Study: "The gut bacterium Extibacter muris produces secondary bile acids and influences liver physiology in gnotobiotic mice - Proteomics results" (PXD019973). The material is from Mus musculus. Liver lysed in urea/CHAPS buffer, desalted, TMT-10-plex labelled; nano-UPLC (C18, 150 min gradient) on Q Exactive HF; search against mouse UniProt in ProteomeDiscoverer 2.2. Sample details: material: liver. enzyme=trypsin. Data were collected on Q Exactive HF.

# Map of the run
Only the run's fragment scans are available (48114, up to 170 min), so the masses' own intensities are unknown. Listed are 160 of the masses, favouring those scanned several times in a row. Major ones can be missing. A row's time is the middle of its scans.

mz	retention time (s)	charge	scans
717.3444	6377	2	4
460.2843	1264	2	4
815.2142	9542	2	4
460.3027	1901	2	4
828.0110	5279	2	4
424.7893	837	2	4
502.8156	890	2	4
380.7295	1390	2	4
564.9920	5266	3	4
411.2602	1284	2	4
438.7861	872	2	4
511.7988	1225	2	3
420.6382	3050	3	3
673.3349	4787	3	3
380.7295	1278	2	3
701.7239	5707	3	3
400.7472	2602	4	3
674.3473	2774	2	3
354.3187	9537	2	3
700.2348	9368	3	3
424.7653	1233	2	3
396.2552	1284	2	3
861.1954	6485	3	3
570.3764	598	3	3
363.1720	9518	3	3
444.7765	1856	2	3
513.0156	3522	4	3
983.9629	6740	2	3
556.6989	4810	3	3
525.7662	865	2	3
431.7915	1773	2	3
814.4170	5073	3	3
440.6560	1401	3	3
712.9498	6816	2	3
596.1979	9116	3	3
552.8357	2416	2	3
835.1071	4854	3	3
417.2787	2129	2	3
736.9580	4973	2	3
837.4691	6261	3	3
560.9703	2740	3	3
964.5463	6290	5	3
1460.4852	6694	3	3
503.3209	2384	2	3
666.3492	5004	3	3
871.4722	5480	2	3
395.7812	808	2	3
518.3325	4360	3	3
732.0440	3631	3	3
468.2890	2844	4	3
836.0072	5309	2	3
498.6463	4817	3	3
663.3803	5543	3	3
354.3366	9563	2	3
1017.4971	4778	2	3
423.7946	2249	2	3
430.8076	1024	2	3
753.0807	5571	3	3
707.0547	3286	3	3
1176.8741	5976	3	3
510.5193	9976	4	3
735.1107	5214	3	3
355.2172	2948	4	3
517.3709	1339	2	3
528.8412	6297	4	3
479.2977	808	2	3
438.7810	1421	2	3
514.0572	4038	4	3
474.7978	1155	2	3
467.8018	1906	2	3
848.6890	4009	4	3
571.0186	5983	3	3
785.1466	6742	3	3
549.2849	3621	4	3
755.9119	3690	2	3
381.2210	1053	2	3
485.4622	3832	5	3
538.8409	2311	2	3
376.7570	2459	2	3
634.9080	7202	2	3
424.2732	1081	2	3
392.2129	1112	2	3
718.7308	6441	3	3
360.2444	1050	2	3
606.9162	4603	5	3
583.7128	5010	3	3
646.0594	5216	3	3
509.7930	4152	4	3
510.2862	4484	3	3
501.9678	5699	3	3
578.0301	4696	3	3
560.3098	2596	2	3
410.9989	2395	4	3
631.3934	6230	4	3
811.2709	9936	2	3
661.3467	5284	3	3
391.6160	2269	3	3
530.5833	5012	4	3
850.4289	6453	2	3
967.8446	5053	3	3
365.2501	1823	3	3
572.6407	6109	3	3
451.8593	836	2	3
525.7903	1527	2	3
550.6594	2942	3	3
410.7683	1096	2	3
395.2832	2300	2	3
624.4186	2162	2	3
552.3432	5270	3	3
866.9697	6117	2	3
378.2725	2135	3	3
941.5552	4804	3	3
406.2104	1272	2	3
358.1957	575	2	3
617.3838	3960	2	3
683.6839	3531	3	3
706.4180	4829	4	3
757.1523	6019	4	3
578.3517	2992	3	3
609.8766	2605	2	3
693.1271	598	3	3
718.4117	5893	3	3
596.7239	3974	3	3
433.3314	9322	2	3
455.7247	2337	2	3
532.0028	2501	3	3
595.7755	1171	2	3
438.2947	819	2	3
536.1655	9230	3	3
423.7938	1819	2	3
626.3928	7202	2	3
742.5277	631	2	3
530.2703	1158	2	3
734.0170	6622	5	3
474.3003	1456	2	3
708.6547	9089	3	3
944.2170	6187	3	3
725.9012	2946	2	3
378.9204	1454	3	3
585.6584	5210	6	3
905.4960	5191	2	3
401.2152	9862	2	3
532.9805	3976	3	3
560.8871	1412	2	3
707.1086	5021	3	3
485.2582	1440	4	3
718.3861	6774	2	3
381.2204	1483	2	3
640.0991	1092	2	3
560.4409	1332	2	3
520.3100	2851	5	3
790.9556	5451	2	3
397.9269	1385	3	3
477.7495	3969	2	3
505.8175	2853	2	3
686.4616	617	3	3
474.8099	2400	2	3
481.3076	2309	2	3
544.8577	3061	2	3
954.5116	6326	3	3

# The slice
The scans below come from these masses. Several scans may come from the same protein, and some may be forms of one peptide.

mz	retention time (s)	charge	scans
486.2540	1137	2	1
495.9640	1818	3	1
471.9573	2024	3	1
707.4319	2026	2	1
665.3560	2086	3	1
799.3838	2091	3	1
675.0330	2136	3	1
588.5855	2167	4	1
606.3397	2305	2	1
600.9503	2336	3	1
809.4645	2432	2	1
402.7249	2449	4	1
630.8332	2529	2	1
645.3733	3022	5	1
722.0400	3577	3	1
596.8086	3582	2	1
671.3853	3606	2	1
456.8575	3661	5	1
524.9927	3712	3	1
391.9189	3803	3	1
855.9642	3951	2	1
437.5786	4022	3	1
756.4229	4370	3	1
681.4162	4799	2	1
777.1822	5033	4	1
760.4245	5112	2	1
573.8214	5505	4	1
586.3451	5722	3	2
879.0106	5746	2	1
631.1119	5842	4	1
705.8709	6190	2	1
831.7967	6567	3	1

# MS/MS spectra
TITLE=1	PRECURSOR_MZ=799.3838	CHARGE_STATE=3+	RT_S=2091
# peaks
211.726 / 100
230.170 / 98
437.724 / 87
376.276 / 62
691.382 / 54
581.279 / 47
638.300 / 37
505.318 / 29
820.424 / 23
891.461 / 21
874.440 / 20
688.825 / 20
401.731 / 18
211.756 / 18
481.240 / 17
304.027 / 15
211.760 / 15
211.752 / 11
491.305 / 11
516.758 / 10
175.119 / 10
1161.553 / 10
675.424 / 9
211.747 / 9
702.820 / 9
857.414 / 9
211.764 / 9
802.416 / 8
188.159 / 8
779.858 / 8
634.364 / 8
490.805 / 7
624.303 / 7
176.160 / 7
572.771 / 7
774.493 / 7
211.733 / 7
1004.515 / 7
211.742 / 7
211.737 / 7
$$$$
Matched peaks:
m/z 376.276: y1 +K(+229.16)
m/z 505.318: y2 +E
m/z 634.364: y3 +E
m/z 691.382: y4 +G
m/z 820.424: y5 +E
m/z 891.461: y6 +A
m/z 874.440: b5
m/z 437.724: b5++
m/z 481.240: b6++ +S
m/z 516.758: b7++ +A
m/z 1161.553: b8 +E
m/z 581.279: b8++
m/z 638.300: b9++ +N
m/z 702.820: b10++ +E
m/z 802.416: y5-H2O
m/z 857.414: b5-NH3
m/z 572.771: b8-NH3++
m/z 779.858: b12-H2O++
m/z 230.170: tag ion
Peptide: (+229.16)-RMQNDSAENETAEGEEK(+229.16)
Posterior probability: 99%
Protein: Caldesmon 1 (Cald1, E9QA15)

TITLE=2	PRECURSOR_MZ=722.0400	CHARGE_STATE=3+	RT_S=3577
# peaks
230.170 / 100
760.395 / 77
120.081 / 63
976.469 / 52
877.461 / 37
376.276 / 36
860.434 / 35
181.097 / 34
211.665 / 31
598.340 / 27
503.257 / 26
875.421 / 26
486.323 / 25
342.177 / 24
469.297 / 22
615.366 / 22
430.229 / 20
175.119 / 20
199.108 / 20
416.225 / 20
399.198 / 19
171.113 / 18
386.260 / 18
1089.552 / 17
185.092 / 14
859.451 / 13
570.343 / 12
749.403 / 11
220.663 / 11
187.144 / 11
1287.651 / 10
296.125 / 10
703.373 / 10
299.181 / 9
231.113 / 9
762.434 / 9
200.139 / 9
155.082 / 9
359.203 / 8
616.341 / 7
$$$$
Matched peaks:
m/z 175.119: y1 +R
m/z 359.203: y3 +PS
m/z 416.225: y4 +G
m/z 503.257: y5 +S
m/z 616.341: y6 +L
m/z 703.373: y7 +S
m/z 760.395: y8 +G
m/z 875.421: y9 +D
m/z 976.469: y10 +T
m/z 1089.552: y11 +I
m/z 1287.651: y13 +PT
m/z 486.323: b2 +QK(+229.16)
m/z 615.366: b3 +E
m/z 762.434: b4 +F
m/z 877.461: b5 +D
m/z 342.177: y3-NH3
m/z 399.198: y4-NH3
m/z 469.297: b2-NH3
m/z 598.340: b3-NH3
m/z 299.181: b3-H2O++
m/z 859.451: b5-H2O
m/z 860.434: b5-NH3
m/z 430.229: b5-H2O++
m/z 155.082: internal-GP
m/z 171.113: internal-PT-CO
m/z 181.097: internal-PT-H2O
m/z 185.092: internal-PS
m/z 199.108: internal-PT
m/z 749.403: internal-K(+229.16)EFD
m/z 120.081: imm. F
m/z 230.170: tag ion
Peptide: QK(+229.16)EFDPTITDGSLSGPSR
Posterior probability: 99%
Protein: Caldesmon 1 (Cald1, E9QA15)

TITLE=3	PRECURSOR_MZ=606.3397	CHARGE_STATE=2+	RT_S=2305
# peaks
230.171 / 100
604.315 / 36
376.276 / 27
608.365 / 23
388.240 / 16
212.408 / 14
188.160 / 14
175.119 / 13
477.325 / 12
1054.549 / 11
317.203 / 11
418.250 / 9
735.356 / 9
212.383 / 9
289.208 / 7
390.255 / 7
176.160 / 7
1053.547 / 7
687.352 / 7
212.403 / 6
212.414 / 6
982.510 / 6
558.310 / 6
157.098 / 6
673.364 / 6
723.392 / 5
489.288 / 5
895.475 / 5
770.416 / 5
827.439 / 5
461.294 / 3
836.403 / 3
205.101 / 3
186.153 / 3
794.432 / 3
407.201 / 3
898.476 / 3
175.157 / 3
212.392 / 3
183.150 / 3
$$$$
Matched peaks:
m/z 376.276: y1 +K(+229.16)
m/z 477.325: y2 +T
m/z 608.365: y3 +M
m/z 723.392: y4 +D
m/z 794.432: y5 +A
m/z 895.475: y6 +T
m/z 317.203: b1 +(+229.16)-S
m/z 418.250: b2 +T
m/z 489.288: b3 +A
m/z 604.315: b4 +D
m/z 735.356: b5 +M
m/z 836.403: b6 +T
m/z 289.208: a1
m/z 390.255: a2
m/z 461.294: a3
m/z 230.171: tag ion
Peptide: (+229.16)-STADMTK(+229.16)
Posterior probability: 99%
Protein: Cytosol aminopeptidase (Lap3, Q9CPY7)

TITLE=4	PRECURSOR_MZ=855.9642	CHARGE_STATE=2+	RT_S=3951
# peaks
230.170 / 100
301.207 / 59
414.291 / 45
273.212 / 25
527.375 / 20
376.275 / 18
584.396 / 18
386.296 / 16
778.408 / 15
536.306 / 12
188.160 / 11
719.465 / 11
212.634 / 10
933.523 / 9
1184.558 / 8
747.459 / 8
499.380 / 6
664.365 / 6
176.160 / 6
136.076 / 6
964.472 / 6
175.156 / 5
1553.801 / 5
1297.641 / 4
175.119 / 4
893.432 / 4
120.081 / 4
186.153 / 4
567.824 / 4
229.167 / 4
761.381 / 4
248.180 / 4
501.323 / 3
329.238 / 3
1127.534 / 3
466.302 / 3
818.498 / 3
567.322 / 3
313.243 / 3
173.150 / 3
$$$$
Matched peaks:
m/z 376.275: y1 +K(+229.16)
m/z 536.306: y2 +C(+57.02)
m/z 664.365: y3 +Q
m/z 778.408: y4 +N
m/z 893.432: y5 +D
m/z 964.472: y6 +A
m/z 1127.534: y7 +Y
m/z 1184.558: y8 +G
m/z 1297.641: y9 +L
m/z 301.207: b1 +(+229.16)-A
m/z 414.291: b2 +L
m/z 527.375: b3 +L
m/z 584.396: b4 +G
m/z 747.459: b5 +Y
m/z 818.498: b6 +A
m/z 933.523: b7 +D
m/z 761.381: y4-NH3
m/z 273.212: a1
m/z 386.296: a2
m/z 499.380: a3
m/z 719.465: a5
m/z 136.076: imm. Y
m/z 230.170: tag ion
Peptide: (+229.16)-ALLGYADNQC(+57.02)K(+229.16)
Posterior probability: 99%
Protein: Glyoxalase domain-containing protein 4 (Glod4, Q9CPV4)

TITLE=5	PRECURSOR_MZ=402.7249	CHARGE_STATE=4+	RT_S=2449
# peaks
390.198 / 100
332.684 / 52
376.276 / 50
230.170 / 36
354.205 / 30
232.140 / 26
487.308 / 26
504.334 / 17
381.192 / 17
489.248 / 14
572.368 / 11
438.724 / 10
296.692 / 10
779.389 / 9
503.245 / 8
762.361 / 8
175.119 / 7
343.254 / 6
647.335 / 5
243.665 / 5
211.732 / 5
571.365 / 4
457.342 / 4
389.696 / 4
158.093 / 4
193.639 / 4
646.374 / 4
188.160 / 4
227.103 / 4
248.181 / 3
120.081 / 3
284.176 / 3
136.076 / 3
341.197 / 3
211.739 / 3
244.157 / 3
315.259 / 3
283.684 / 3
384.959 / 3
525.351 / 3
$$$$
Matched peaks:
m/z 376.276: y1 +K(+229.16)
m/z 504.334: y2 +Q
m/z 193.639: b1++ +(+229.16)-R
m/z 332.684: b3++ +YD
m/z 779.389: b4 +D
m/z 390.198: b4++
m/z 438.724: b5++ +P
m/z 503.245: b6++ +E
m/z 487.308: y2-NH3
m/z 244.157: y2-NH3++
m/z 647.335: b3-NH3
m/z 762.361: b4-NH3
m/z 381.192: b4-H2O++
m/z 227.103: internal-PE
m/z 136.076: imm. Y
m/z 230.170: tag ion
Peptide: (+229.16)-RYDDPEVQK(+229.16)
Posterior probability: 99%
Protein: Stress-70 protein, mitochondrial (Hspa9, P38647)

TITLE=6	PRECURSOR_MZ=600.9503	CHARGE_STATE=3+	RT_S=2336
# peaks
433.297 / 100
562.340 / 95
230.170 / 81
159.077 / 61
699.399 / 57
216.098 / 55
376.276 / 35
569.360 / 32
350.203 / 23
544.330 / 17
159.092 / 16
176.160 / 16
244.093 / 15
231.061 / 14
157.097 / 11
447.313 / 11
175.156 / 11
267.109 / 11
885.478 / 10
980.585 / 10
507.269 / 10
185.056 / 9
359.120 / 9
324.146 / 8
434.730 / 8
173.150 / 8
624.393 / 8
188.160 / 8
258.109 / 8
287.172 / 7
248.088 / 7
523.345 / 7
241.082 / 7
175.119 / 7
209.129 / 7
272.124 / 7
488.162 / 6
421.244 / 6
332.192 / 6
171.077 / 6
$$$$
Matched peaks:
m/z 376.276: y1 +K(+229.16)
m/z 433.297: y2 +G
m/z 562.340: y3 +E
m/z 699.399: y4 +H
m/z 350.203: y4++
m/z 885.478: y5 +W
m/z 159.077: b2 +SA
m/z 216.098: b3 +G
m/z 544.330: y3-H2O
m/z 434.730: y5-NH3++
m/z 157.097: internal-GV
m/z 231.061: internal-DD
m/z 244.093: internal-DQ
m/z 258.109: internal-QE
m/z 267.109: internal-HE
m/z 272.124: internal-GVD
m/z 324.146: internal-WH
m/z 359.120: internal-DDQ
m/z 488.162: internal-DDQE
m/z 159.092: imm. W
m/z 230.170: tag ion
Peptide: SAGVDDQENWHEGK(+229.16)
Posterior probability: 99%
Protein: Cytosol aminopeptidase (Lap3, Q9CPY7)

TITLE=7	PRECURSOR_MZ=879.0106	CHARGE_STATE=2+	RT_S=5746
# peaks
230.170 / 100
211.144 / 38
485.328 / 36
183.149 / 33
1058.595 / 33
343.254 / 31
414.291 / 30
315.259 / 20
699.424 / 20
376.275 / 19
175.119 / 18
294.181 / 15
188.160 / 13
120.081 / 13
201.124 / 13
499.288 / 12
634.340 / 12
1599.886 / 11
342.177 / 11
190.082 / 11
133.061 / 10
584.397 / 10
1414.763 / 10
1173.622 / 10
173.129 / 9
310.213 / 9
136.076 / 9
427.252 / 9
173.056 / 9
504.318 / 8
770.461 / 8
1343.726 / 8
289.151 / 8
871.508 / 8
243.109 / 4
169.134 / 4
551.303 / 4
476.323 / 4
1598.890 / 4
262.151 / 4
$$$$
Matched peaks:
m/z 175.119: y1 +R
m/z 262.151: y2 +S
m/z 1058.595: y10
m/z 1173.622: y11 +D
m/z 1343.726: y13 +AV
m/z 1414.763: y14 +A
m/z 343.254: b1 +(+229.16)-L
m/z 414.291: b2 +A
m/z 485.328: b3 +A
m/z 584.397: b4 +V
m/z 699.424: b5 +D
m/z 770.461: b6 +A
m/z 871.508: b7 +T
m/z 315.259: a1
m/z 342.177: internal-VNQ
m/z 230.170: tag ion
Peptide: (+229.16)-LAAVDATVNQVLASR
Posterior probability: 99%
Protein: Protein disulfide-isomerase A6 (Pdia6, Q922R8)

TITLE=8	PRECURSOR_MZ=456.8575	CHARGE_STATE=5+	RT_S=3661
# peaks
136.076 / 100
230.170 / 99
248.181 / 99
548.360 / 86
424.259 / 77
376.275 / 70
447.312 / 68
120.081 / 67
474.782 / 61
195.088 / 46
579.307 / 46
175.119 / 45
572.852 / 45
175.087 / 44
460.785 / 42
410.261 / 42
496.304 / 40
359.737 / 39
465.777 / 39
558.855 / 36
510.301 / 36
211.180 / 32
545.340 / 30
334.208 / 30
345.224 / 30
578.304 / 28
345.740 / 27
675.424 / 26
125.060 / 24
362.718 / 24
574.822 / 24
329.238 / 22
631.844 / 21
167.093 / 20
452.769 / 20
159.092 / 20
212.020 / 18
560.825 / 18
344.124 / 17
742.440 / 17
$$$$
Matched peaks:
m/z 376.275: y1 +K(+229.16)
m/z 447.312: y2 +A
m/z 548.360: y3 +T
m/z 742.440: y5 +GH
m/z 359.737: b2++ +(+229.16)-MK(+229.16)
m/z 424.259: b3++ +E
m/z 474.782: b4++ +T
m/z 510.301: b5++ +A
m/z 574.822: b6++ +E
m/z 631.844: b7++ +N
m/z 578.304: b11+++
m/z 334.208: y4-H2O++
m/z 362.718: y5-H2O++
m/z 465.777: b4-H2O++
m/z 167.093: internal-GH-CO
m/z 195.088: internal-GH
m/z 136.076: imm. Y
m/z 230.170: tag ion
Peptide: (+229.16)-MK(+229.16)ETAENYLGHTAK(+229.16)
Posterior probability: 99%
Protein: Stress-70 protein, mitochondrial (Hspa9, P38647)

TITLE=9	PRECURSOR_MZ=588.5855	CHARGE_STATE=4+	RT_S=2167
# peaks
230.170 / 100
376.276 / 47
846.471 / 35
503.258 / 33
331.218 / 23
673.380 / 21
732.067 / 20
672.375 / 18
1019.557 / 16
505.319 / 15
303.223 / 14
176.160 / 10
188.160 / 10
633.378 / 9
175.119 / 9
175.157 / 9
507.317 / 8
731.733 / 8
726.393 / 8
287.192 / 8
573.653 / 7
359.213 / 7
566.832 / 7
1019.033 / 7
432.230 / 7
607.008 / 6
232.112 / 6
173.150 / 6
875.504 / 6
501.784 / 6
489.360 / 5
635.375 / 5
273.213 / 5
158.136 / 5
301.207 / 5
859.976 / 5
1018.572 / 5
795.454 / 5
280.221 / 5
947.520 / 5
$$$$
Matched peaks:
m/z 376.276: y1 +K(+229.16)
m/z 505.319: y2 +E
m/z 633.378: y3 +Q
m/z 795.454: b7++
m/z 859.976: b8++ +E
m/z 573.653: b8+++
m/z 230.170: tag ion
Peptide: (+229.16)-K(+229.16)EEK(+229.16)EEEEQEK(+229.16)
Posterior probability: 90%
Protein: Caldesmon 1 (Cald1, E9QA15)

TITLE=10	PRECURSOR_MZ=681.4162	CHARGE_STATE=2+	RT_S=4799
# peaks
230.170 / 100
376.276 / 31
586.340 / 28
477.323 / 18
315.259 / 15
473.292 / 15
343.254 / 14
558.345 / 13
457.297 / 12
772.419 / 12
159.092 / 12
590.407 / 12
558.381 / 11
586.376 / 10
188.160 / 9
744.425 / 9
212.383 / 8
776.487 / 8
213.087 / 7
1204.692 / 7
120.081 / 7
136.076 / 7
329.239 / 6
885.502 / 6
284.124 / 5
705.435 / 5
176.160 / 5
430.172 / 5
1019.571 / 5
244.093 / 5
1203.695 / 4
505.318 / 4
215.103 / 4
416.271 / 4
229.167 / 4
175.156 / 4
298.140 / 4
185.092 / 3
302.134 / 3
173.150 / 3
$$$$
Matched peaks:
m/z 376.276: y1 +K(+229.16)
m/z 477.323: y2 +T
m/z 590.407: y3 +L
m/z 776.487: y4 +W
m/z 1019.571: y6 +NE
m/z 343.254: b1 +(+229.16)-I
m/z 457.297: b2 +N
m/z 586.340: b3 +E
m/z 772.419: b4 +W
m/z 885.502: b5 +L
m/z 315.259: a1
m/z 558.345: a3
m/z 744.425: a4
m/z 244.093: internal-NE
m/z 430.172: internal-NEW
m/z 159.092: imm. W
m/z 230.170: tag ion
Peptide: (+229.16)-INEWLTK(+229.16)
Posterior probability: 99%
Protein: Caldesmon 1 (Cald1, E9QA15)

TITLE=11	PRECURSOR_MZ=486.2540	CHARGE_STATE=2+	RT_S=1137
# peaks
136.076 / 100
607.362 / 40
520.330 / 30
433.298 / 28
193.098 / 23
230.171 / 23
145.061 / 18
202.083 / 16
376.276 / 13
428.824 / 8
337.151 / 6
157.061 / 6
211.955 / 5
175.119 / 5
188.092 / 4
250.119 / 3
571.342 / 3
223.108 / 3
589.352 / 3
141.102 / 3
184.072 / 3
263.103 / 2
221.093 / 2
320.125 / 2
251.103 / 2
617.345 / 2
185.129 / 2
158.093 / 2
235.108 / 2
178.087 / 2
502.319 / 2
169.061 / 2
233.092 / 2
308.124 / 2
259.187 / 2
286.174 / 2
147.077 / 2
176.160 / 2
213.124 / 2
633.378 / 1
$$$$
Matched peaks:
m/z 376.276: y1 +K(+229.16)
m/z 433.298: y2 +G
m/z 520.330: y3 +S
m/z 607.362: y4 +S
m/z 145.061: b2 +SG
m/z 202.083: b3 +G
m/z 502.319: y3-H2O
m/z 589.352: y4-H2O
m/z 184.072: b3-H2O
m/z 193.098: internal-GY-CO
m/z 221.093: internal-GY
m/z 223.108: internal-YS-CO
m/z 233.092: internal-YS-H2O
m/z 251.103: internal-YS
m/z 308.124: internal-GYS
m/z 136.076: imm. Y
m/z 230.171: tag ion
Peptide: SGGYSSGK(+229.16)
Posterior probability: 99%
Protein: Protein disulfide-isomerase A6 (Pdia6, Q922R8)

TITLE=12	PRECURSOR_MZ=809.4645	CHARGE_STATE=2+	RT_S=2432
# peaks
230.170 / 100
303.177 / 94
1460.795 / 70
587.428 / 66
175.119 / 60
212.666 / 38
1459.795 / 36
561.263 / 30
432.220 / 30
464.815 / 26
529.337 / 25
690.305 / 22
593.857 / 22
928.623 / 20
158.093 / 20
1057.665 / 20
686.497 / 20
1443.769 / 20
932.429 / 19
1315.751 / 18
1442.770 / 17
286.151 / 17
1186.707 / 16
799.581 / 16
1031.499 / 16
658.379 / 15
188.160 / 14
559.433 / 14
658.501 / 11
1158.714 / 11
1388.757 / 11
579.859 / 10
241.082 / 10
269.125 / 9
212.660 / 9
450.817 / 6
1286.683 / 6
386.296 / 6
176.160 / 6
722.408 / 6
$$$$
Matched peaks:
m/z 175.119: y1 +R
m/z 303.177: y2 +Q
m/z 432.220: y3 +E
m/z 561.263: y4 +E
m/z 690.305: y5 +E
m/z 932.429: y7 +LE
m/z 1031.499: y8 +V
m/z 587.428: b1 +(+229.16)-K(+229.16)
m/z 686.497: b2 +V
m/z 799.581: b3 +L
m/z 928.623: b4 +E
m/z 464.815: b4++
m/z 1057.665: b5 +E
m/z 529.337: b5++
m/z 1186.707: b6 +E
m/z 593.857: b6++
m/z 1315.751: b7 +E
m/z 658.379: b7++
m/z 722.408: b8++ +Q
m/z 158.093: y1-NH3
m/z 286.151: y2-NH3
m/z 559.433: a1
m/z 658.501: a2
m/z 1158.714: a6
m/z 230.170: tag ion
Peptide: (+229.16)-K(+229.16)VLEEEEQR
Posterior probability: 99%
Protein: Caldesmon 1 (Cald1, E9QA15)

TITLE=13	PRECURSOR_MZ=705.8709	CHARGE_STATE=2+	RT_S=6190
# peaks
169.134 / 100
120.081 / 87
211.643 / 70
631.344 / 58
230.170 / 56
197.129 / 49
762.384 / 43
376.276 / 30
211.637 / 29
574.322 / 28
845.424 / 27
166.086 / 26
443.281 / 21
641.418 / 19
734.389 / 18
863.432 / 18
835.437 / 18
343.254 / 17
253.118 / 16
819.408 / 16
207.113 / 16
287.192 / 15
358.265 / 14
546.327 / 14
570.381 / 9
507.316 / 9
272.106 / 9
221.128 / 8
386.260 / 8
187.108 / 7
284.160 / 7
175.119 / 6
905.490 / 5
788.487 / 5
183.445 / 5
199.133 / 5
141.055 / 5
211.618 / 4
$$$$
Matched peaks:
m/z 166.086: y1 +F
m/z 253.118: y2 +S
m/z 287.192: b1 +(+229.16)-G
m/z 386.260: b2 +V
m/z 443.281: b3 +G
m/z 574.322: b4 +M
m/z 631.344: b5 +G
m/z 762.384: b6 +M
m/z 863.432: b7 +T
m/z 819.408: y8-H2O
m/z 845.424: b7-H2O
m/z 358.265: a2
m/z 546.327: a4
m/z 734.389: a6
m/z 835.437: a7
m/z 169.134: internal-VP-CO
m/z 187.108: internal-VS
m/z 197.129: internal-VP
m/z 284.160: internal-PVS
m/z 120.081: imm. F
m/z 230.170: tag ion
Peptide: (+229.16)-GVGMGMTVPVSF
Posterior probability: 99%
Protein: Heme-binding protein 1 (Hebp1, Q9R257)

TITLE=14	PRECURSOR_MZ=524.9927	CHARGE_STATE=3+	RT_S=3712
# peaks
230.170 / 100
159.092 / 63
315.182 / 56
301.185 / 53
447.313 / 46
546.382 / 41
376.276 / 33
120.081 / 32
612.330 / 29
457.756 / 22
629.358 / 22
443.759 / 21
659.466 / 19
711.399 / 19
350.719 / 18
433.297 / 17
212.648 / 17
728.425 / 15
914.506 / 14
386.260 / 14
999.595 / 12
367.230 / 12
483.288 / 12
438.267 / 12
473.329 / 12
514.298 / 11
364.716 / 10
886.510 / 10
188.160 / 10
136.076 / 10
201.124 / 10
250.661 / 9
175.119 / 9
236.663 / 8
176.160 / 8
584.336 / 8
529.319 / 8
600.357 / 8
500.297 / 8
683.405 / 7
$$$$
Matched peaks:
m/z 447.313: y2 +K(+229.16)A
m/z 546.382: y3 +V
m/z 659.466: y4 +L
m/z 250.661: b2++ +(+229.16)-RN
m/z 629.358: b3 +E
m/z 315.182: b3++
m/z 728.425: b4 +V
m/z 364.716: b4++
m/z 914.506: b5 +W
m/z 457.756: b5++
m/z 514.298: b6++ +L
m/z 483.288: b2-NH3
m/z 612.330: b3-NH3
m/z 711.399: b4-NH3
m/z 886.510: a5
m/z 159.092: imm. W
m/z 230.170: tag ion
Peptide: (+229.16)-RNEVWLVK(+229.16)A
Posterior probability: 99%
Protein: Heme-binding protein 1 (Hebp1, Q9R257)

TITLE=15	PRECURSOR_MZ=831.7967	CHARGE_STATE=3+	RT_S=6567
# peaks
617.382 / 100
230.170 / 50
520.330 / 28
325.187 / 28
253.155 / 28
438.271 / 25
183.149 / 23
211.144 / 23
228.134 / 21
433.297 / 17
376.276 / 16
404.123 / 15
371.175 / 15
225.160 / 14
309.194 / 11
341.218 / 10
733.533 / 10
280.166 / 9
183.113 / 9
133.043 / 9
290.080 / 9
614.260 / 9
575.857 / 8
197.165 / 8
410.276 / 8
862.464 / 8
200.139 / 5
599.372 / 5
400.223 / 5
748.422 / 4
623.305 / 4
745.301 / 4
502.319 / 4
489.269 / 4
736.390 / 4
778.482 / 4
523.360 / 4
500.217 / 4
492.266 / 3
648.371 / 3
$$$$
Matched peaks:
m/z 376.276: y1 +K(+229.16)
m/z 433.297: y2 +G
m/z 520.330: y3 +S
m/z 617.382: y4 +P
m/z 309.194: y4++
m/z 748.422: y5 +M
m/z 862.464: y6 +N
m/z 228.134: b2 +LN
m/z 341.218: b3 +L
m/z 438.271: b4 +P
m/z 778.482: b7 +INI
m/z 502.319: y3-H2O
m/z 599.372: y4-H2O
m/z 648.371: b6-NH3
m/z 200.139: a2
m/z 410.276: a4
m/z 183.149: internal-LP-CO
m/z 211.144: internal-LP
m/z 290.080: internal-C(+57.02)E
m/z 325.187: internal-NLP
m/z 371.175: internal-PLC(+57.02)
m/z 404.123: internal-C(+57.02)EN
m/z 500.217: internal-PLC(+57.02)E
m/z 614.260: internal-PLC(+57.02)EN
m/z 745.301: internal-PLC(+57.02)ENM
m/z 133.043: imm. C(cam)
m/z 230.170: tag ion
Peptide: LNLPINIIGLAPLC(+57.02)ENMPSGK(+229.16)
Posterior probability: 99%
Protein: Cytosol aminopeptidase (Lap3, Q9CPY7)

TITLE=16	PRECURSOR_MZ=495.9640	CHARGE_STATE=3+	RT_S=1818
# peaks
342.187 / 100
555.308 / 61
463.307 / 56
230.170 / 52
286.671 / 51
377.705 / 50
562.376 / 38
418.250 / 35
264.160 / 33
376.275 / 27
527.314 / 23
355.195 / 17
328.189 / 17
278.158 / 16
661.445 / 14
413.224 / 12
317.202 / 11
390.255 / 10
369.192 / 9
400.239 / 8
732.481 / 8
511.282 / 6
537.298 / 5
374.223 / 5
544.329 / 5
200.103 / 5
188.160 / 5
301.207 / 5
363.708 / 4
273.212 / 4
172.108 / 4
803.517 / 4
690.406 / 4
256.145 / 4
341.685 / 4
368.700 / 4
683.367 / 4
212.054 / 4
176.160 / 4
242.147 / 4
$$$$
Matched peaks:
m/z 376.275: y1 +K(+229.16)
m/z 463.307: y2 +S
m/z 562.376: y3 +V
m/z 661.445: y4 +V
m/z 732.481: y5 +A
m/z 803.517: y6 +A
m/z 317.202: b1 +(+229.16)-S
m/z 418.250: b2 +T
m/z 555.308: b3 +H
m/z 278.158: b3++
m/z 683.367: b4 +Q
m/z 342.187: b4++
m/z 377.705: b5++ +A
m/z 413.224: b6++ +A
m/z 400.239: b2-H2O
m/z 537.298: b3-H2O
m/z 368.700: b5-H2O++
m/z 369.192: b5-NH3++
m/z 390.255: a2
m/z 527.314: a3
m/z 172.108: internal-QA-CO
m/z 200.103: internal-QA
m/z 230.170: tag ion
Peptide: (+229.16)-STHQAAVVSK(+229.16)
Posterior probability: 99%
Protein: Caldesmon 1 (Cald1, E9QA15)

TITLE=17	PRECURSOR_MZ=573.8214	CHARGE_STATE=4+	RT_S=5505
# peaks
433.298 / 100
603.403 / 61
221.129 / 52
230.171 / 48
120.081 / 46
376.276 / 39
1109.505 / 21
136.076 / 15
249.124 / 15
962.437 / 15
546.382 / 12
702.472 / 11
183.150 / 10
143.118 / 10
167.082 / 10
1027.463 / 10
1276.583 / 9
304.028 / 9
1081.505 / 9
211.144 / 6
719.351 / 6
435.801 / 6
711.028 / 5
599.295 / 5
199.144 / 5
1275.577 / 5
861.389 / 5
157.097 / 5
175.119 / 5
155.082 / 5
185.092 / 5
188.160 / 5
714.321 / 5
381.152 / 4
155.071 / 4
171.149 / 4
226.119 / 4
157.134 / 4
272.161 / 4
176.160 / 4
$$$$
Matched peaks:
m/z 376.276: y1 +K(+229.16)
m/z 433.298: y2 +G
m/z 546.382: y3 +L
m/z 603.403: y4 +G
m/z 702.472: y5 +V
m/z 249.124: b2 +TF
m/z 719.351: b6
m/z 962.437: b8 +QD
m/z 1109.505: b9 +F
m/z 1275.577: b11-H2O
m/z 221.129: a2
m/z 1081.505: a9
m/z 157.097: internal-VG
m/z 167.082: internal-PS-H2O
m/z 171.149: internal-VV-CO
m/z 185.092: internal-PS
m/z 199.144: internal-VV
m/z 381.152: internal-HQD
m/z 120.081: imm. F
m/z 136.076: imm. Y
m/z 230.171: tag ion
Peptide: TFYGLHQDFPSVVVVGLGK(+229.16)
Posterior probability: 99%
Protein: Cytosol aminopeptidase (Lap3, Q9CPY7)

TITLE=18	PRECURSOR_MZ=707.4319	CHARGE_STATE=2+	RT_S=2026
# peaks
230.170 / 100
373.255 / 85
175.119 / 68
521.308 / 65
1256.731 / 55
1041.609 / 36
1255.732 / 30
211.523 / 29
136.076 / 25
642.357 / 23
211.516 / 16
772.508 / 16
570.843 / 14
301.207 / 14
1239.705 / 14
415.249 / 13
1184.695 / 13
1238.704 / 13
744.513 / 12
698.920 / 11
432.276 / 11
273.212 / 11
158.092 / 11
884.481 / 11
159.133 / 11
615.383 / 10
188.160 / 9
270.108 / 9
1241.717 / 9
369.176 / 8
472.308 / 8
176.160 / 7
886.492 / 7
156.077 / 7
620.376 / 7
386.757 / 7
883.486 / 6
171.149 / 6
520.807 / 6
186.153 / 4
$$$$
Matched peaks:
m/z 175.119: y1 +R
m/z 373.255: y3 +VV
m/z 642.357: y6 +PGD
m/z 301.207: b1 +(+229.16)-A
m/z 415.249: b2 +N
m/z 772.508: b3 +K(+229.16)
m/z 1041.609: b6 +PGD
m/z 521.308: b6++
m/z 570.843: b7++ +V
m/z 620.376: b8++ +V
m/z 158.092: y1-NH3
m/z 273.212: a1
m/z 744.513: a3
m/z 698.920: precursor-NH3++
m/z 270.108: internal-PGD
m/z 369.176: internal-PGDV
m/z 472.308: internal-NK(+229.16)
m/z 230.170: tag ion
Peptide: (+229.16)-ANK(+229.16)PGDVVR
Posterior probability: 99%
Protein: Cytosol aminopeptidase (Lap3, Q9CPY7)

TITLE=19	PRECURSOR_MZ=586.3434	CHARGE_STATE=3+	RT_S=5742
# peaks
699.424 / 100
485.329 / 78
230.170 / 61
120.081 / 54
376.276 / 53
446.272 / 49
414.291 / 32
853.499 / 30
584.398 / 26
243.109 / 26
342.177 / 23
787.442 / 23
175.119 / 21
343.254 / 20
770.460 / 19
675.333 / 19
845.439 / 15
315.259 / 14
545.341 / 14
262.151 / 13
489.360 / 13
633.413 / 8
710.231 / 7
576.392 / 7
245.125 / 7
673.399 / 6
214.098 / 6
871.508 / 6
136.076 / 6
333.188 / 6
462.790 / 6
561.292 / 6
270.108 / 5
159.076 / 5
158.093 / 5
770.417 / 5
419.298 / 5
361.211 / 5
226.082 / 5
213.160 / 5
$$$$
The same neutral mass as scan 7, in a different charge state and at about the same time. Recurring here: that scan's b2, b3, b4, b5, b6, b7, y1 and y2.
Matched peaks:
m/z 175.119: y1 +R
m/z 262.151: y2 +S
m/z 333.188: y3 +A
m/z 446.272: y4 +L
m/z 545.341: y5 +V
m/z 673.399: y6 +Q
m/z 787.442: y7 +N
m/z 343.254: b1 +(+229.16)-L
m/z 414.291: b2 +A
m/z 485.329: b3 +A
m/z 584.398: b4 +V
m/z 699.424: b5 +D
m/z 770.460: b6 +A
m/z 871.508: b7 +T
m/z 158.093: y1-NH3
m/z 245.125: y2-NH3
m/z 770.417: y7-NH3
m/z 853.499: b7-H2O
m/z 315.259: a1
m/z 159.076: internal-AS
m/z 213.160: internal-VL
m/z 243.109: internal-NQ
m/z 342.177: internal-VNQ
m/z 230.170: tag ion
Peptide: (+229.16)-LAAVDATVNQVLASR
Posterior probability: 99%
Protein: Protein disulfide-isomerase A6 (Pdia6, Q922R8)

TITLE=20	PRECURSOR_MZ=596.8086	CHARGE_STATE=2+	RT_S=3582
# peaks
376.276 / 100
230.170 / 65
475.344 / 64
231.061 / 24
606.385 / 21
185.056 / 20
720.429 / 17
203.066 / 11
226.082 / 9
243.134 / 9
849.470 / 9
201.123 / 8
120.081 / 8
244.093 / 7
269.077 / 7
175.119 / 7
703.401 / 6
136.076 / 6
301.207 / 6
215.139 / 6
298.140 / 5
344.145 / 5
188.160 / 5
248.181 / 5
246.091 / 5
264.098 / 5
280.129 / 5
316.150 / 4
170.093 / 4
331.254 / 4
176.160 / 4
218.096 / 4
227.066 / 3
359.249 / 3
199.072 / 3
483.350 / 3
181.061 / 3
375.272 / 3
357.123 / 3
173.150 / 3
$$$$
Matched peaks:
m/z 376.276: y1 +K(+229.16)
m/z 475.344: y2 +V
m/z 606.385: y3 +M
m/z 720.429: y4 +N
m/z 849.470: y5 +E
m/z 231.061: b2 +DD
m/z 344.145: b3 +I
m/z 359.249: y1-NH3
m/z 703.401: y4-NH3
m/z 203.066: a2
m/z 316.150: a3
m/z 215.139: internal-IE-CO
m/z 218.096: internal-NM-CO
m/z 226.082: internal-EN-H2O
m/z 243.134: internal-IE
m/z 244.093: internal-EN
m/z 246.091: internal-NM
m/z 230.170: tag ion
Peptide: DDIENMVK(+229.16)
Posterior probability: 99%
Protein: Stress-70 protein, mitochondrial (Hspa9, P38647)

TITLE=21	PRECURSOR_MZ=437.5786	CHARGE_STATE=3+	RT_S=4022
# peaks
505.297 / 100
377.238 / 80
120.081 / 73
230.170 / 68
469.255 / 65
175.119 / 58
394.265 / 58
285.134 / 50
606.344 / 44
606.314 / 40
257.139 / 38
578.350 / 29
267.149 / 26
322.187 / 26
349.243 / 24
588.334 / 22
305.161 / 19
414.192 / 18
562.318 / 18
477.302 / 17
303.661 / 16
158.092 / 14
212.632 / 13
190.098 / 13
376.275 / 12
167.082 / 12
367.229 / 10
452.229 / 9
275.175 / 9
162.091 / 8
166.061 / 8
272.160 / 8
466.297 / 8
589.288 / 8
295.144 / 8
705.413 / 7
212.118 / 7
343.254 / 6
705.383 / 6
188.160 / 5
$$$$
Matched peaks:
m/z 175.119: y1 +R
m/z 322.187: y2 +F
m/z 469.255: y3 +F
m/z 606.314: y4 +H
m/z 303.661: y4++
m/z 705.383: y5 +V
m/z 377.238: b1 +(+229.16)-F
m/z 505.297: b2 +Q
m/z 606.344: b3 +T
m/z 705.413: b4 +V
m/z 158.092: y1-NH3
m/z 305.161: y2-NH3
m/z 452.229: y3-NH3
m/z 589.288: y4-NH3
m/z 588.334: b3-H2O
m/z 349.243: a1
m/z 477.302: a2
m/z 578.350: a3
m/z 257.139: internal-HF-CO
m/z 267.149: internal-FF-CO
m/z 285.134: internal-HF
m/z 295.144: internal-FF
m/z 120.081: imm. F
m/z 230.170: tag ion
Peptide: (+229.16)-FQTVHFFR
Posterior probability: 99%
Protein: Glyoxalase domain-containing protein 4 (Glod4, Q9CPV4)

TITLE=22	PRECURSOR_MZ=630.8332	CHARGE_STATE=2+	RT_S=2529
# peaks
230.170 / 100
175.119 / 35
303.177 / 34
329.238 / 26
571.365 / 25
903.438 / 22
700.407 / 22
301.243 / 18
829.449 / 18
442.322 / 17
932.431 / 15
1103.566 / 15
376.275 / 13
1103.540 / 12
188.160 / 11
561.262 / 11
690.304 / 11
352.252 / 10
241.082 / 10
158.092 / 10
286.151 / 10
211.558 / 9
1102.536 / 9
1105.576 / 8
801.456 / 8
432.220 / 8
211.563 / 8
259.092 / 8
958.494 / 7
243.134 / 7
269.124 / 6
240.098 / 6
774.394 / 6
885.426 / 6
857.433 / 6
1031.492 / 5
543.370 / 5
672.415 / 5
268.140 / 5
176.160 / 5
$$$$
Against scan 12, the neutral mass is about 357.26 Da lighter. Recurring here: scan 12's y1, y2, y3, y4, y5 and y7. Moved by the same mass: scan 12's b2 to 329.238 (b1 here), b3 to 442.322 (b2 here), b4 to 571.365 (b3 here), b5 to 700.407 (b4 here), b6 to 829.449 (b5 here).
Matched peaks:
m/z 175.119: y1 +R
m/z 303.177: y2 +Q
m/z 432.220: y3 +E
m/z 561.262: y4 +E
m/z 690.304: y5 +E
m/z 932.431: y7 +LE
m/z 329.238: b1 +(+229.16)-V
m/z 442.322: b2 +L
m/z 571.365: b3 +E
m/z 700.407: b4 +E
m/z 829.449: b5 +E
m/z 958.494: b6 +E
m/z 158.092: y1-NH3
m/z 286.151: y2-NH3
m/z 301.243: a1
m/z 543.370: a3
m/z 672.415: a4
m/z 801.456: a5
m/z 241.082: internal-EE-H2O
m/z 243.134: internal-LE
m/z 259.092: internal-EE
m/z 230.170: tag ion
Peptide: (+229.16)-VLEEEEQR
Posterior probability: 99%
Protein: Caldesmon 1 (Cald1, E9QA15)

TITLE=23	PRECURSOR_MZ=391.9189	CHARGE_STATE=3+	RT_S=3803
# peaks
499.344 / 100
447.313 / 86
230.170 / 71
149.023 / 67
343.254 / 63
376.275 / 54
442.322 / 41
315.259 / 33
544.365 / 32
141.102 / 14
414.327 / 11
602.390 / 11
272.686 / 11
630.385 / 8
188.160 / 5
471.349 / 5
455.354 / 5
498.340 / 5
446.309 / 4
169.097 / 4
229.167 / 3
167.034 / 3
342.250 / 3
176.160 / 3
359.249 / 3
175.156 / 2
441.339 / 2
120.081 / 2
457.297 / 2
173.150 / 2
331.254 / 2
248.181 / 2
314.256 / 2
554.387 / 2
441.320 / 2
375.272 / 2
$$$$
Matched peaks:
m/z 376.275: y1 +K(+229.16)
m/z 447.313: y2 +A
m/z 544.365: y3 +P
m/z 272.686: y3++
m/z 343.254: b1 +(+229.16)-L
m/z 442.322: b2 +V
m/z 499.344: b3 +G
m/z 630.385: b4 +M
m/z 359.249: y1-NH3
m/z 315.259: a1
m/z 414.327: a2
m/z 471.349: a3
m/z 602.390: a4
m/z 141.102: internal-PA-CO
m/z 169.097: internal-PA
m/z 230.170: tag ion
Peptide: (+229.16)-LVGMPAK(+229.16)
Posterior probability: 99%
Protein: Stress-70 protein, mitochondrial (Hspa9, P38647)

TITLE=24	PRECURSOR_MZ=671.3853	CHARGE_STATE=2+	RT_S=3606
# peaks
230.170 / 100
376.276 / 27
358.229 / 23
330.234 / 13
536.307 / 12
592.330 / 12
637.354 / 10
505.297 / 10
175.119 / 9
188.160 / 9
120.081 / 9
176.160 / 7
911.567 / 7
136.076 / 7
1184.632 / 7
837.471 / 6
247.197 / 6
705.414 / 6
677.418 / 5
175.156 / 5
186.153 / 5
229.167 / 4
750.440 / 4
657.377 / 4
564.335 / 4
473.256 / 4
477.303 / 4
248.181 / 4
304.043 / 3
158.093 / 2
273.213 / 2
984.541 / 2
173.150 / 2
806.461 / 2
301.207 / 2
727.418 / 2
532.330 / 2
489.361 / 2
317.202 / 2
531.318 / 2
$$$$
Matched peaks:
m/z 376.276: y1 +K(+229.16)
m/z 536.307: y2 +C(+57.02)
m/z 637.354: y3 +T
m/z 750.440: y4 +I
m/z 837.471: y5 +S
m/z 984.541: y6 +F
m/z 358.229: b1 +(+229.16)-Q
m/z 505.297: b2 +F
m/z 592.330: b3 +S
m/z 705.414: b4 +I
m/z 806.461: b5 +T
m/z 330.234: a1
m/z 477.303: a2
m/z 564.335: a3
m/z 677.418: a4
m/z 120.081: imm. F
m/z 230.170: tag ion
Peptide: (+229.16)-QFSITC(+57.02)K(+229.16)
Posterior probability: 99%
Protein: Complement component receptor 1-like protein (Cr1l, Q64735)

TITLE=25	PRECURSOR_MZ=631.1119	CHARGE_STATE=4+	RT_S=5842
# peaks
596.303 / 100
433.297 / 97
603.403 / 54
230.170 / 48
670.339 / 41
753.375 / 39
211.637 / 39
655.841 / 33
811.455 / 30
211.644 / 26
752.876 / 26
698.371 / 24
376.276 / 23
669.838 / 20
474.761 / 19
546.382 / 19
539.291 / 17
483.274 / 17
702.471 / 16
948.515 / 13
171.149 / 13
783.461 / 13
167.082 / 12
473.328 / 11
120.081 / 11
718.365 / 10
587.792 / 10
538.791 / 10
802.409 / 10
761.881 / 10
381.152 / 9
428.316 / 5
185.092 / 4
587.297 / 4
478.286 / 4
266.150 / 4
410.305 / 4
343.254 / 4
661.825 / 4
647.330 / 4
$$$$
Against scan 17, the neutral mass is about 229.16 Da heavier. Shared peaks include that scan's y1, y2, y3, y4 and y5. Moved by the same mass: scan 17's b2 to 478.286, b6 to 948.515.
Matched peaks:
m/z 376.276: y1 +K(+229.16)
m/z 433.297: y2 +G
m/z 546.382: y3 +L
m/z 603.403: y4 +G
m/z 702.471: y5 +V
m/z 478.286: b2 +(+229.16)-TF
m/z 698.371: b4 +YG
m/z 811.455: b5 +L
m/z 948.515: b6 +H
m/z 474.761: b6++
m/z 538.791: b7++ +Q
m/z 596.303: b8++ +D
m/z 669.838: b9++ +F
m/z 718.365: b10++ +P
m/z 761.881: b11++ +S
m/z 587.297: b8-H2O++
m/z 587.792: b8-NH3++
m/z 752.876: b11-H2O++
m/z 802.409: b12-H2O++
m/z 783.461: a5
m/z 167.082: internal-PS-H2O
m/z 185.092: internal-PS
m/z 381.152: internal-HQD
m/z 120.081: imm. F
m/z 230.170: tag ion
m/z 753.375: b11-H2O++ isotope
Peptide: (+229.16)-TFYGLHQDFPSVVVVGLGK(+229.16)
Posterior probability: 99%
Protein: Cytosol aminopeptidase (Lap3, Q9CPY7)

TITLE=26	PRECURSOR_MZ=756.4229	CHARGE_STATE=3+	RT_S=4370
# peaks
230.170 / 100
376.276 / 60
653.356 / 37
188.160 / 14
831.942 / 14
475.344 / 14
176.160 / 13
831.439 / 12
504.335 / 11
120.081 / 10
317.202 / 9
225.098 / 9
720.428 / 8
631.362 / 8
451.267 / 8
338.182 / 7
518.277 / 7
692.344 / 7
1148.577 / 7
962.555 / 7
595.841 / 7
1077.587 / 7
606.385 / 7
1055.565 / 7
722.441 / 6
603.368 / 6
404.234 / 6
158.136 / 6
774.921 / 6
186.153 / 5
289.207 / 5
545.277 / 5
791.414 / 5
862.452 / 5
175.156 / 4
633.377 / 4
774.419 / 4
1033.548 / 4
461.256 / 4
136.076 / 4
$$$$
Against scan 20, the neutral mass is about 1074.64 Da heavier. Shared peaks include scan 20's y1, y2, y3 and y4.
Matched peaks:
m/z 376.276: y1 +K(+229.16)
m/z 475.344: y2 +V
m/z 606.385: y3 +M
m/z 720.428: y4 +N
m/z 962.555: y6 +IE
m/z 1077.587: y7 +D
m/z 317.202: b1 +(+229.16)-S
m/z 404.234: b2 +S
m/z 461.256: b3 +G
m/z 518.277: b4 +G
m/z 631.362: b5 +L
m/z 595.841: b8++ +SK(+229.16)D
m/z 653.356: b9++ +D
m/z 774.419: b11++ +IE
m/z 831.439: b12++ +N
m/z 289.207: a1
m/z 603.368: a5
m/z 230.170: tag ion
m/z 774.921: b11++ isotope
m/z 831.942: b12++ isotope
Peptide: (+229.16)-SSGGLSK(+229.16)DDIENMVK(+229.16)
Posterior probability: 99%
Protein: Stress-70 protein, mitochondrial (Hspa9, P38647)

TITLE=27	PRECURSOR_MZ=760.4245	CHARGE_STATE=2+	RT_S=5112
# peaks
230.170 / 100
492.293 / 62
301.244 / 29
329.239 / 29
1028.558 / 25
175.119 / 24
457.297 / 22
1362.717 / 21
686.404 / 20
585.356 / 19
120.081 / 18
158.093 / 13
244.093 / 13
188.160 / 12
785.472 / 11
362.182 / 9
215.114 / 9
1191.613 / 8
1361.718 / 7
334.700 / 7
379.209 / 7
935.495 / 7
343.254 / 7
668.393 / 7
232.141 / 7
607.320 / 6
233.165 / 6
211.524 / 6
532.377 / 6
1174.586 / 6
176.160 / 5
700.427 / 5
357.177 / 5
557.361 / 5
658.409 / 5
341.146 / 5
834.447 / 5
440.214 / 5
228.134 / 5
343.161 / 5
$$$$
Matched peaks:
m/z 175.119: y1 +R
m/z 232.141: y2 +G
m/z 379.209: y3 +F
m/z 492.293: y4 +L
m/z 607.320: y5 +D
m/z 834.447: y7 +VQ
m/z 935.495: y8 +T
m/z 1191.613: y10 +QQ
m/z 329.239: b1 +(+229.16)-V
m/z 457.297: b2 +Q
m/z 585.356: b3 +Q
m/z 686.404: b4 +T
m/z 785.472: b5 +V
m/z 1028.558: b7 +QD
m/z 158.093: y1-NH3
m/z 215.114: y2-NH3
m/z 362.182: y3-NH3
m/z 1174.586: y10-NH3
m/z 668.393: b4-H2O
m/z 301.244: a1
m/z 557.361: a3
m/z 658.409: a4
m/z 228.134: internal-VQ
m/z 244.093: internal-QD
m/z 343.161: internal-VQD
m/z 357.177: internal-QDL
m/z 120.081: imm. F
m/z 230.170: tag ion
Peptide: (+229.16)-VQQTVQDLFGR
Posterior probability: 99%
Protein: Stress-70 protein, mitochondrial (Hspa9, P38647)

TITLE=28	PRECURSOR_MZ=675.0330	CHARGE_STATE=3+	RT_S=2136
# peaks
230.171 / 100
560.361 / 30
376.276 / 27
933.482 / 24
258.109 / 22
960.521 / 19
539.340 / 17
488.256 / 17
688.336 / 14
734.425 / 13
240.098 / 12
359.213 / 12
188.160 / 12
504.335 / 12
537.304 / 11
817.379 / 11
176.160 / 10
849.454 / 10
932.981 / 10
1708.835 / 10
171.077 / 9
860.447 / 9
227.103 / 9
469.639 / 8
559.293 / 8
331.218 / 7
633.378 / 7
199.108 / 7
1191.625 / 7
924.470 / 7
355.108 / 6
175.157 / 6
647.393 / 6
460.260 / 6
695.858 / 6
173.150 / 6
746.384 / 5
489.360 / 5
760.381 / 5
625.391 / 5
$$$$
Matched peaks:
m/z 504.335: y2 +K(+229.16)Q
m/z 633.378: y3 +E
m/z 849.454: y5 +SE
m/z 359.213: b1 +(+229.16)-E
m/z 488.256: b2 +E
m/z 559.293: b3 +A
m/z 688.336: b4 +E
m/z 817.379: b5 +E
m/z 695.858: b8++ +K(+229.16)SE
m/z 760.381: b9++ +E
m/z 331.218: a1
m/z 460.260: a2
m/z 230.171: tag ion
Peptide: (+229.16)-EEAEEK(+229.16)SEEK(+229.16)Q
Posterior probability: 99%
Protein: Ran-specific GTPase-activating protein (Ranbp1, P34022)

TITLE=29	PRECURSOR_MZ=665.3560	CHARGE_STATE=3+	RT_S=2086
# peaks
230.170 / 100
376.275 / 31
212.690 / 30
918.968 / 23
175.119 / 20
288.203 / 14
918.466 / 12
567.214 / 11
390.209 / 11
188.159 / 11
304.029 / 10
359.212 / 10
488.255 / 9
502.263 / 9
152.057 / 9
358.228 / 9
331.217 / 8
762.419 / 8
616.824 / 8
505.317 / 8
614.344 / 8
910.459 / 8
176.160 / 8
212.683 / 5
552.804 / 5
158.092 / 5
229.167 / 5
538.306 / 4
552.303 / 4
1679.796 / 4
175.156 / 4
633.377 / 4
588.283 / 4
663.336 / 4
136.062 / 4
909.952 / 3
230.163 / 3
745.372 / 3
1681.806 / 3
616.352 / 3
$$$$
Compared with scan 9, the neutral mass is about 357.27 Da lighter. Shared peaks include that scan's y1, y2 and y3. Shifted by that mass, divided by the ion's charge: scan 9's b7++ to 616.824 (b6++ here).
Matched peaks:
m/z 376.275: y1 +K(+229.16)
m/z 505.317: y2 +E
m/z 633.377: y3 +Q
m/z 762.419: y4 +E
m/z 359.212: b1 +(+229.16)-E
m/z 488.255: b2 +E
m/z 552.303: b5++ +K(+229.16)EE
m/z 616.824: b6++ +E
m/z 745.372: b8++ +EQ
m/z 616.352: y3-NH3
m/z 331.217: a1
m/z 230.170: tag ion
m/z 552.804: b5++ isotope
Peptide: (+229.16)-EEK(+229.16)EEEEQEK(+229.16)
Posterior probability: 99%
Protein: Caldesmon 1 (Cald1, E9QA15)

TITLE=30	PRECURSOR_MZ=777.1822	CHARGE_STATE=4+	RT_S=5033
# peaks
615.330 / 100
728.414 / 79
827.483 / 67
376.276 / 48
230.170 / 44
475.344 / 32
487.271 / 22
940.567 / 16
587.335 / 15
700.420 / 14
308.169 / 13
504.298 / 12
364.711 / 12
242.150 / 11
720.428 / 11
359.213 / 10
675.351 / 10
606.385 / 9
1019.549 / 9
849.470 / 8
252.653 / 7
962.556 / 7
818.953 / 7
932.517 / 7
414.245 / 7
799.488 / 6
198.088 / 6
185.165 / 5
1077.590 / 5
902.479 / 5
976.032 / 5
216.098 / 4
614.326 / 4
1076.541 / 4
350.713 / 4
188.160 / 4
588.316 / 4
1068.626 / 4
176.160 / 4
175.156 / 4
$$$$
Relative to scan 26, this peptide measures about 838.45 Da heavier. Recurring here: that scan's y1, y2, y3, y4, y6 and y7.
Matched peaks:
m/z 376.276: y1 +K(+229.16)
m/z 475.344: y2 +V
m/z 606.385: y3 +M
m/z 720.428: y4 +N
m/z 849.470: y5 +E
m/z 962.556: y6 +I
m/z 1077.590: y7 +D
m/z 818.953: y10++ +SK(+229.16)D
m/z 932.517: y13++ +GGL
m/z 976.032: y14++ +S
m/z 1019.549: y15++ +S
m/z 359.213: b1 +(+229.16)-E
m/z 487.271: b2 +Q
m/z 615.330: b3 +Q
m/z 728.414: b4 +I
m/z 827.483: b5 +V
m/z 940.567: b6 +I
m/z 1068.626: b7 +Q
m/z 587.335: a3
m/z 700.420: a4
m/z 799.488: a5
m/z 198.088: internal-QS-H2O
m/z 216.098: internal-QS
m/z 242.150: internal-QI
m/z 588.316: internal-K(+229.16)DD
m/z 675.351: internal-SK(+229.16)DD
m/z 230.170: tag ion
Peptide: (+229.16)-EQQIVIQSSGGLSK(+229.16)DDIENMVK(+229.16)
Posterior probability: 99%
Protein: Stress-70 protein, mitochondrial (Hspa9, P38647)

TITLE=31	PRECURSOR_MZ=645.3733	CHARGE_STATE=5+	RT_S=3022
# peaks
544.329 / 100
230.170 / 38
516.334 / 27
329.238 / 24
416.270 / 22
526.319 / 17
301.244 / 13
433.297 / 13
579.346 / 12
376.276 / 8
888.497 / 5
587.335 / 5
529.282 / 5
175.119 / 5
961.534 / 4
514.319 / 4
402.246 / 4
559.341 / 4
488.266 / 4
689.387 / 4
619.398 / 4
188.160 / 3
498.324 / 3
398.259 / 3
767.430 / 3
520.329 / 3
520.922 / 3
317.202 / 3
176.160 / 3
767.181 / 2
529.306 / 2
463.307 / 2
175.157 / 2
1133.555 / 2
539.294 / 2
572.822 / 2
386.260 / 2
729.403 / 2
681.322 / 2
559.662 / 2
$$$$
Matched peaks:
m/z 376.276: y1 +K(+229.16)
m/z 433.297: y2 +G
m/z 520.329: y3 +S
m/z 619.398: y4 +V
m/z 888.497: y7 +PGD
m/z 579.346: y9++ +LR
m/z 317.202: b1 +(+229.16)-S
m/z 529.282: b3 +PD
m/z 529.306: b6++ +GNK(+229.16)
m/z 572.822: b7++ +S
m/z 689.387: b14+++
m/z 416.270: y2-NH3
m/z 386.260: a2
m/z 559.341: internal-NK(+229.16)S
m/z 230.170: tag ion
Peptide: (+229.16)-SPDGNK(+229.16)SPAPK(+229.16)PSDLRPGDVSGK(+229.16)
Posterior probability: 90%
Protein: Caldesmon 1 (Cald1, E9QA15)

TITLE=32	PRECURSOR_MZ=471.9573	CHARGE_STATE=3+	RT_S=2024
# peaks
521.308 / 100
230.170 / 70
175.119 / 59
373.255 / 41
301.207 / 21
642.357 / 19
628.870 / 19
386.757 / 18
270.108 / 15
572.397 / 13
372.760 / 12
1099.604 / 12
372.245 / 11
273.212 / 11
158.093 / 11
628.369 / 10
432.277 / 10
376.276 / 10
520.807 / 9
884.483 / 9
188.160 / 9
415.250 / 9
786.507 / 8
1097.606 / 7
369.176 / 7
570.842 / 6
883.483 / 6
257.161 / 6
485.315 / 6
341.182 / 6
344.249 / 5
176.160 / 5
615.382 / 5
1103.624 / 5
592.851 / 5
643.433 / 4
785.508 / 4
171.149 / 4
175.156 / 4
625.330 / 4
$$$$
Same neutral mass as scan 18, at another charge and at about the same time. The peaks in common include scan 18's b1, b2, b6++, b7++, y1, y3 and y6.
Matched peaks:
m/z 175.119: y1 +R
m/z 373.255: y3 +VV
m/z 642.357: y6 +PGD
m/z 301.207: b1 +(+229.16)-A
m/z 415.250: b2 +N
m/z 386.757: b3++ +K(+229.16)
m/z 521.308: b6++ +PGD
m/z 570.842: b7++ +V
m/z 158.093: y1-NH3
m/z 257.161: y2-NH3
m/z 625.330: y6-NH3
m/z 273.212: a1
m/z 270.108: internal-PGD
m/z 369.176: internal-PGDV
m/z 230.170: tag ion
Peptide: (+229.16)-ANK(+229.16)PGDVVR
Posterior probability: 99%
Protein: Cytosol aminopeptidase (Lap3, Q9CPY7)

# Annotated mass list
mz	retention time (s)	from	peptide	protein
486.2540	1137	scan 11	SGGYSSGK(+229.16)	Pdia6
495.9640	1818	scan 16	(+229.16)-STHQAAVVSK(+229.16)	Cald1
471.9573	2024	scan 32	(+229.16)-ANK(+229.16)PGDVVR	Lap3
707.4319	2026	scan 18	(+229.16)-ANK(+229.16)PGDVVR	Lap3
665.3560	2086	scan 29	(+229.16)-EEK(+229.16)EEEEQEK(+229.16)	Cald1
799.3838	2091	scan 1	(+229.16)-RMQNDSAENETAEGEEK(+229.16)	Cald1
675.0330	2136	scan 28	(+229.16)-EEAEEK(+229.16)SEEK(+229.16)Q	Ranbp1
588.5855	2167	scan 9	(+229.16)-K(+229.16)EEK(+229.16)EEEEQEK(+229.16)	Cald1
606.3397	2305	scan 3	(+229.16)-STADMTK(+229.16)	Lap3
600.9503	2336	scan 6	SAGVDDQENWHEGK(+229.16)	Lap3
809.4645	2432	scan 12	(+229.16)-K(+229.16)VLEEEEQR	Cald1
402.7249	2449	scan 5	(+229.16)-RYDDPEVQK(+229.16)	Hspa9
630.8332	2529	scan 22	(+229.16)-VLEEEEQR	Cald1
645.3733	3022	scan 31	(+229.16)-SPDGNK(+229.16)SPAPK(+229.16)PSDLRPGDVSGK(+229.16)	Cald1
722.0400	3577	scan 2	QK(+229.16)EFDPTITDGSLSGPSR	Cald1
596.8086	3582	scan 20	DDIENMVK(+229.16)	Hspa9
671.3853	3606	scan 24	(+229.16)-QFSITC(+57.02)K(+229.16)	Cr1l
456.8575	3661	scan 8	(+229.16)-MK(+229.16)ETAENYLGHTAK(+229.16)	Hspa9
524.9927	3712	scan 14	(+229.16)-RNEVWLVK(+229.16)A	Hebp1
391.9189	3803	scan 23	(+229.16)-LVGMPAK(+229.16)	Hspa9
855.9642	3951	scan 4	(+229.16)-ALLGYADNQC(+57.02)K(+229.16)	Glod4
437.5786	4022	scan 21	(+229.16)-FQTVHFFR	Glod4
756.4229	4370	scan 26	(+229.16)-SSGGLSK(+229.16)DDIENMVK(+229.16)	Hspa9
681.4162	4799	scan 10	(+229.16)-INEWLTK(+229.16)	Cald1
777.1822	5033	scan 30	(+229.16)-EQQIVIQSSGGLSK(+229.16)DDIENMVK(+229.16)	Hspa9
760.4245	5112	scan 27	(+229.16)-VQQTVQDLFGR	Hspa9
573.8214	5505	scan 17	TFYGLHQDFPSVVVVGLGK(+229.16)	Lap3
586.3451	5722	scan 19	(+229.16)-LAAVDATVNQVLASR	Pdia6
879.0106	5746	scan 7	(+229.16)-LAAVDATVNQVLASR	Pdia6
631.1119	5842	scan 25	(+229.16)-TFYGLHQDFPSVVVVGLGK(+229.16)	Lap3
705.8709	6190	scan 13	(+229.16)-GVGMGMTVPVSF	Hebp1
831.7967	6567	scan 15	LNLPINIIGLAPLC(+57.02)ENMPSGK(+229.16)	Lap3

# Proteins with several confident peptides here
- Scans 1, 2, 9, 10, 12, 16, 22, 29 and 31: 9 peptides of Caldesmon 1 (Cald1, E9QA15). These scans cover residues 118-152, 185-195, 553-561, 640-649 and 721-750 of its 768 residues.
- Scans 3, 6, 15, 17, 18, 25 and 32: 5 peptides of Cytosol aminopeptidase (Lap3, Q9CPY7). These scans cover residues 28-34, 85-103, 105-118 and 322-351 of its 519 residues.
- Scans 4 and 21: 2 peptides of Glyoxalase domain-containing protein 4 (Glod4, Q9CPV4). These scans cover residues 17-24 and 173-183 of its 298 residues.
- Scans 5, 8, 20, 23, 26, 27 and 30: 7 peptides of Stress-70 protein, mitochondrial (Hspa9, P38647). These scans cover residues 100-106, 127-135, 174-187, 395-405 and 542-563 of its 679 residues.
- Scans 7, 11 and 19: 2 peptides of Protein disulfide-isomerase A6 (Pdia6, Q922R8). These scans cover residues 143-150 and 217-231 of its 440 residues.
- Scans 13 and 14: 2 peptides of Heme-binding protein 1 (Hebp1, Q9R257). These scans cover residues 73-84 and 182-190 of its 190 residues.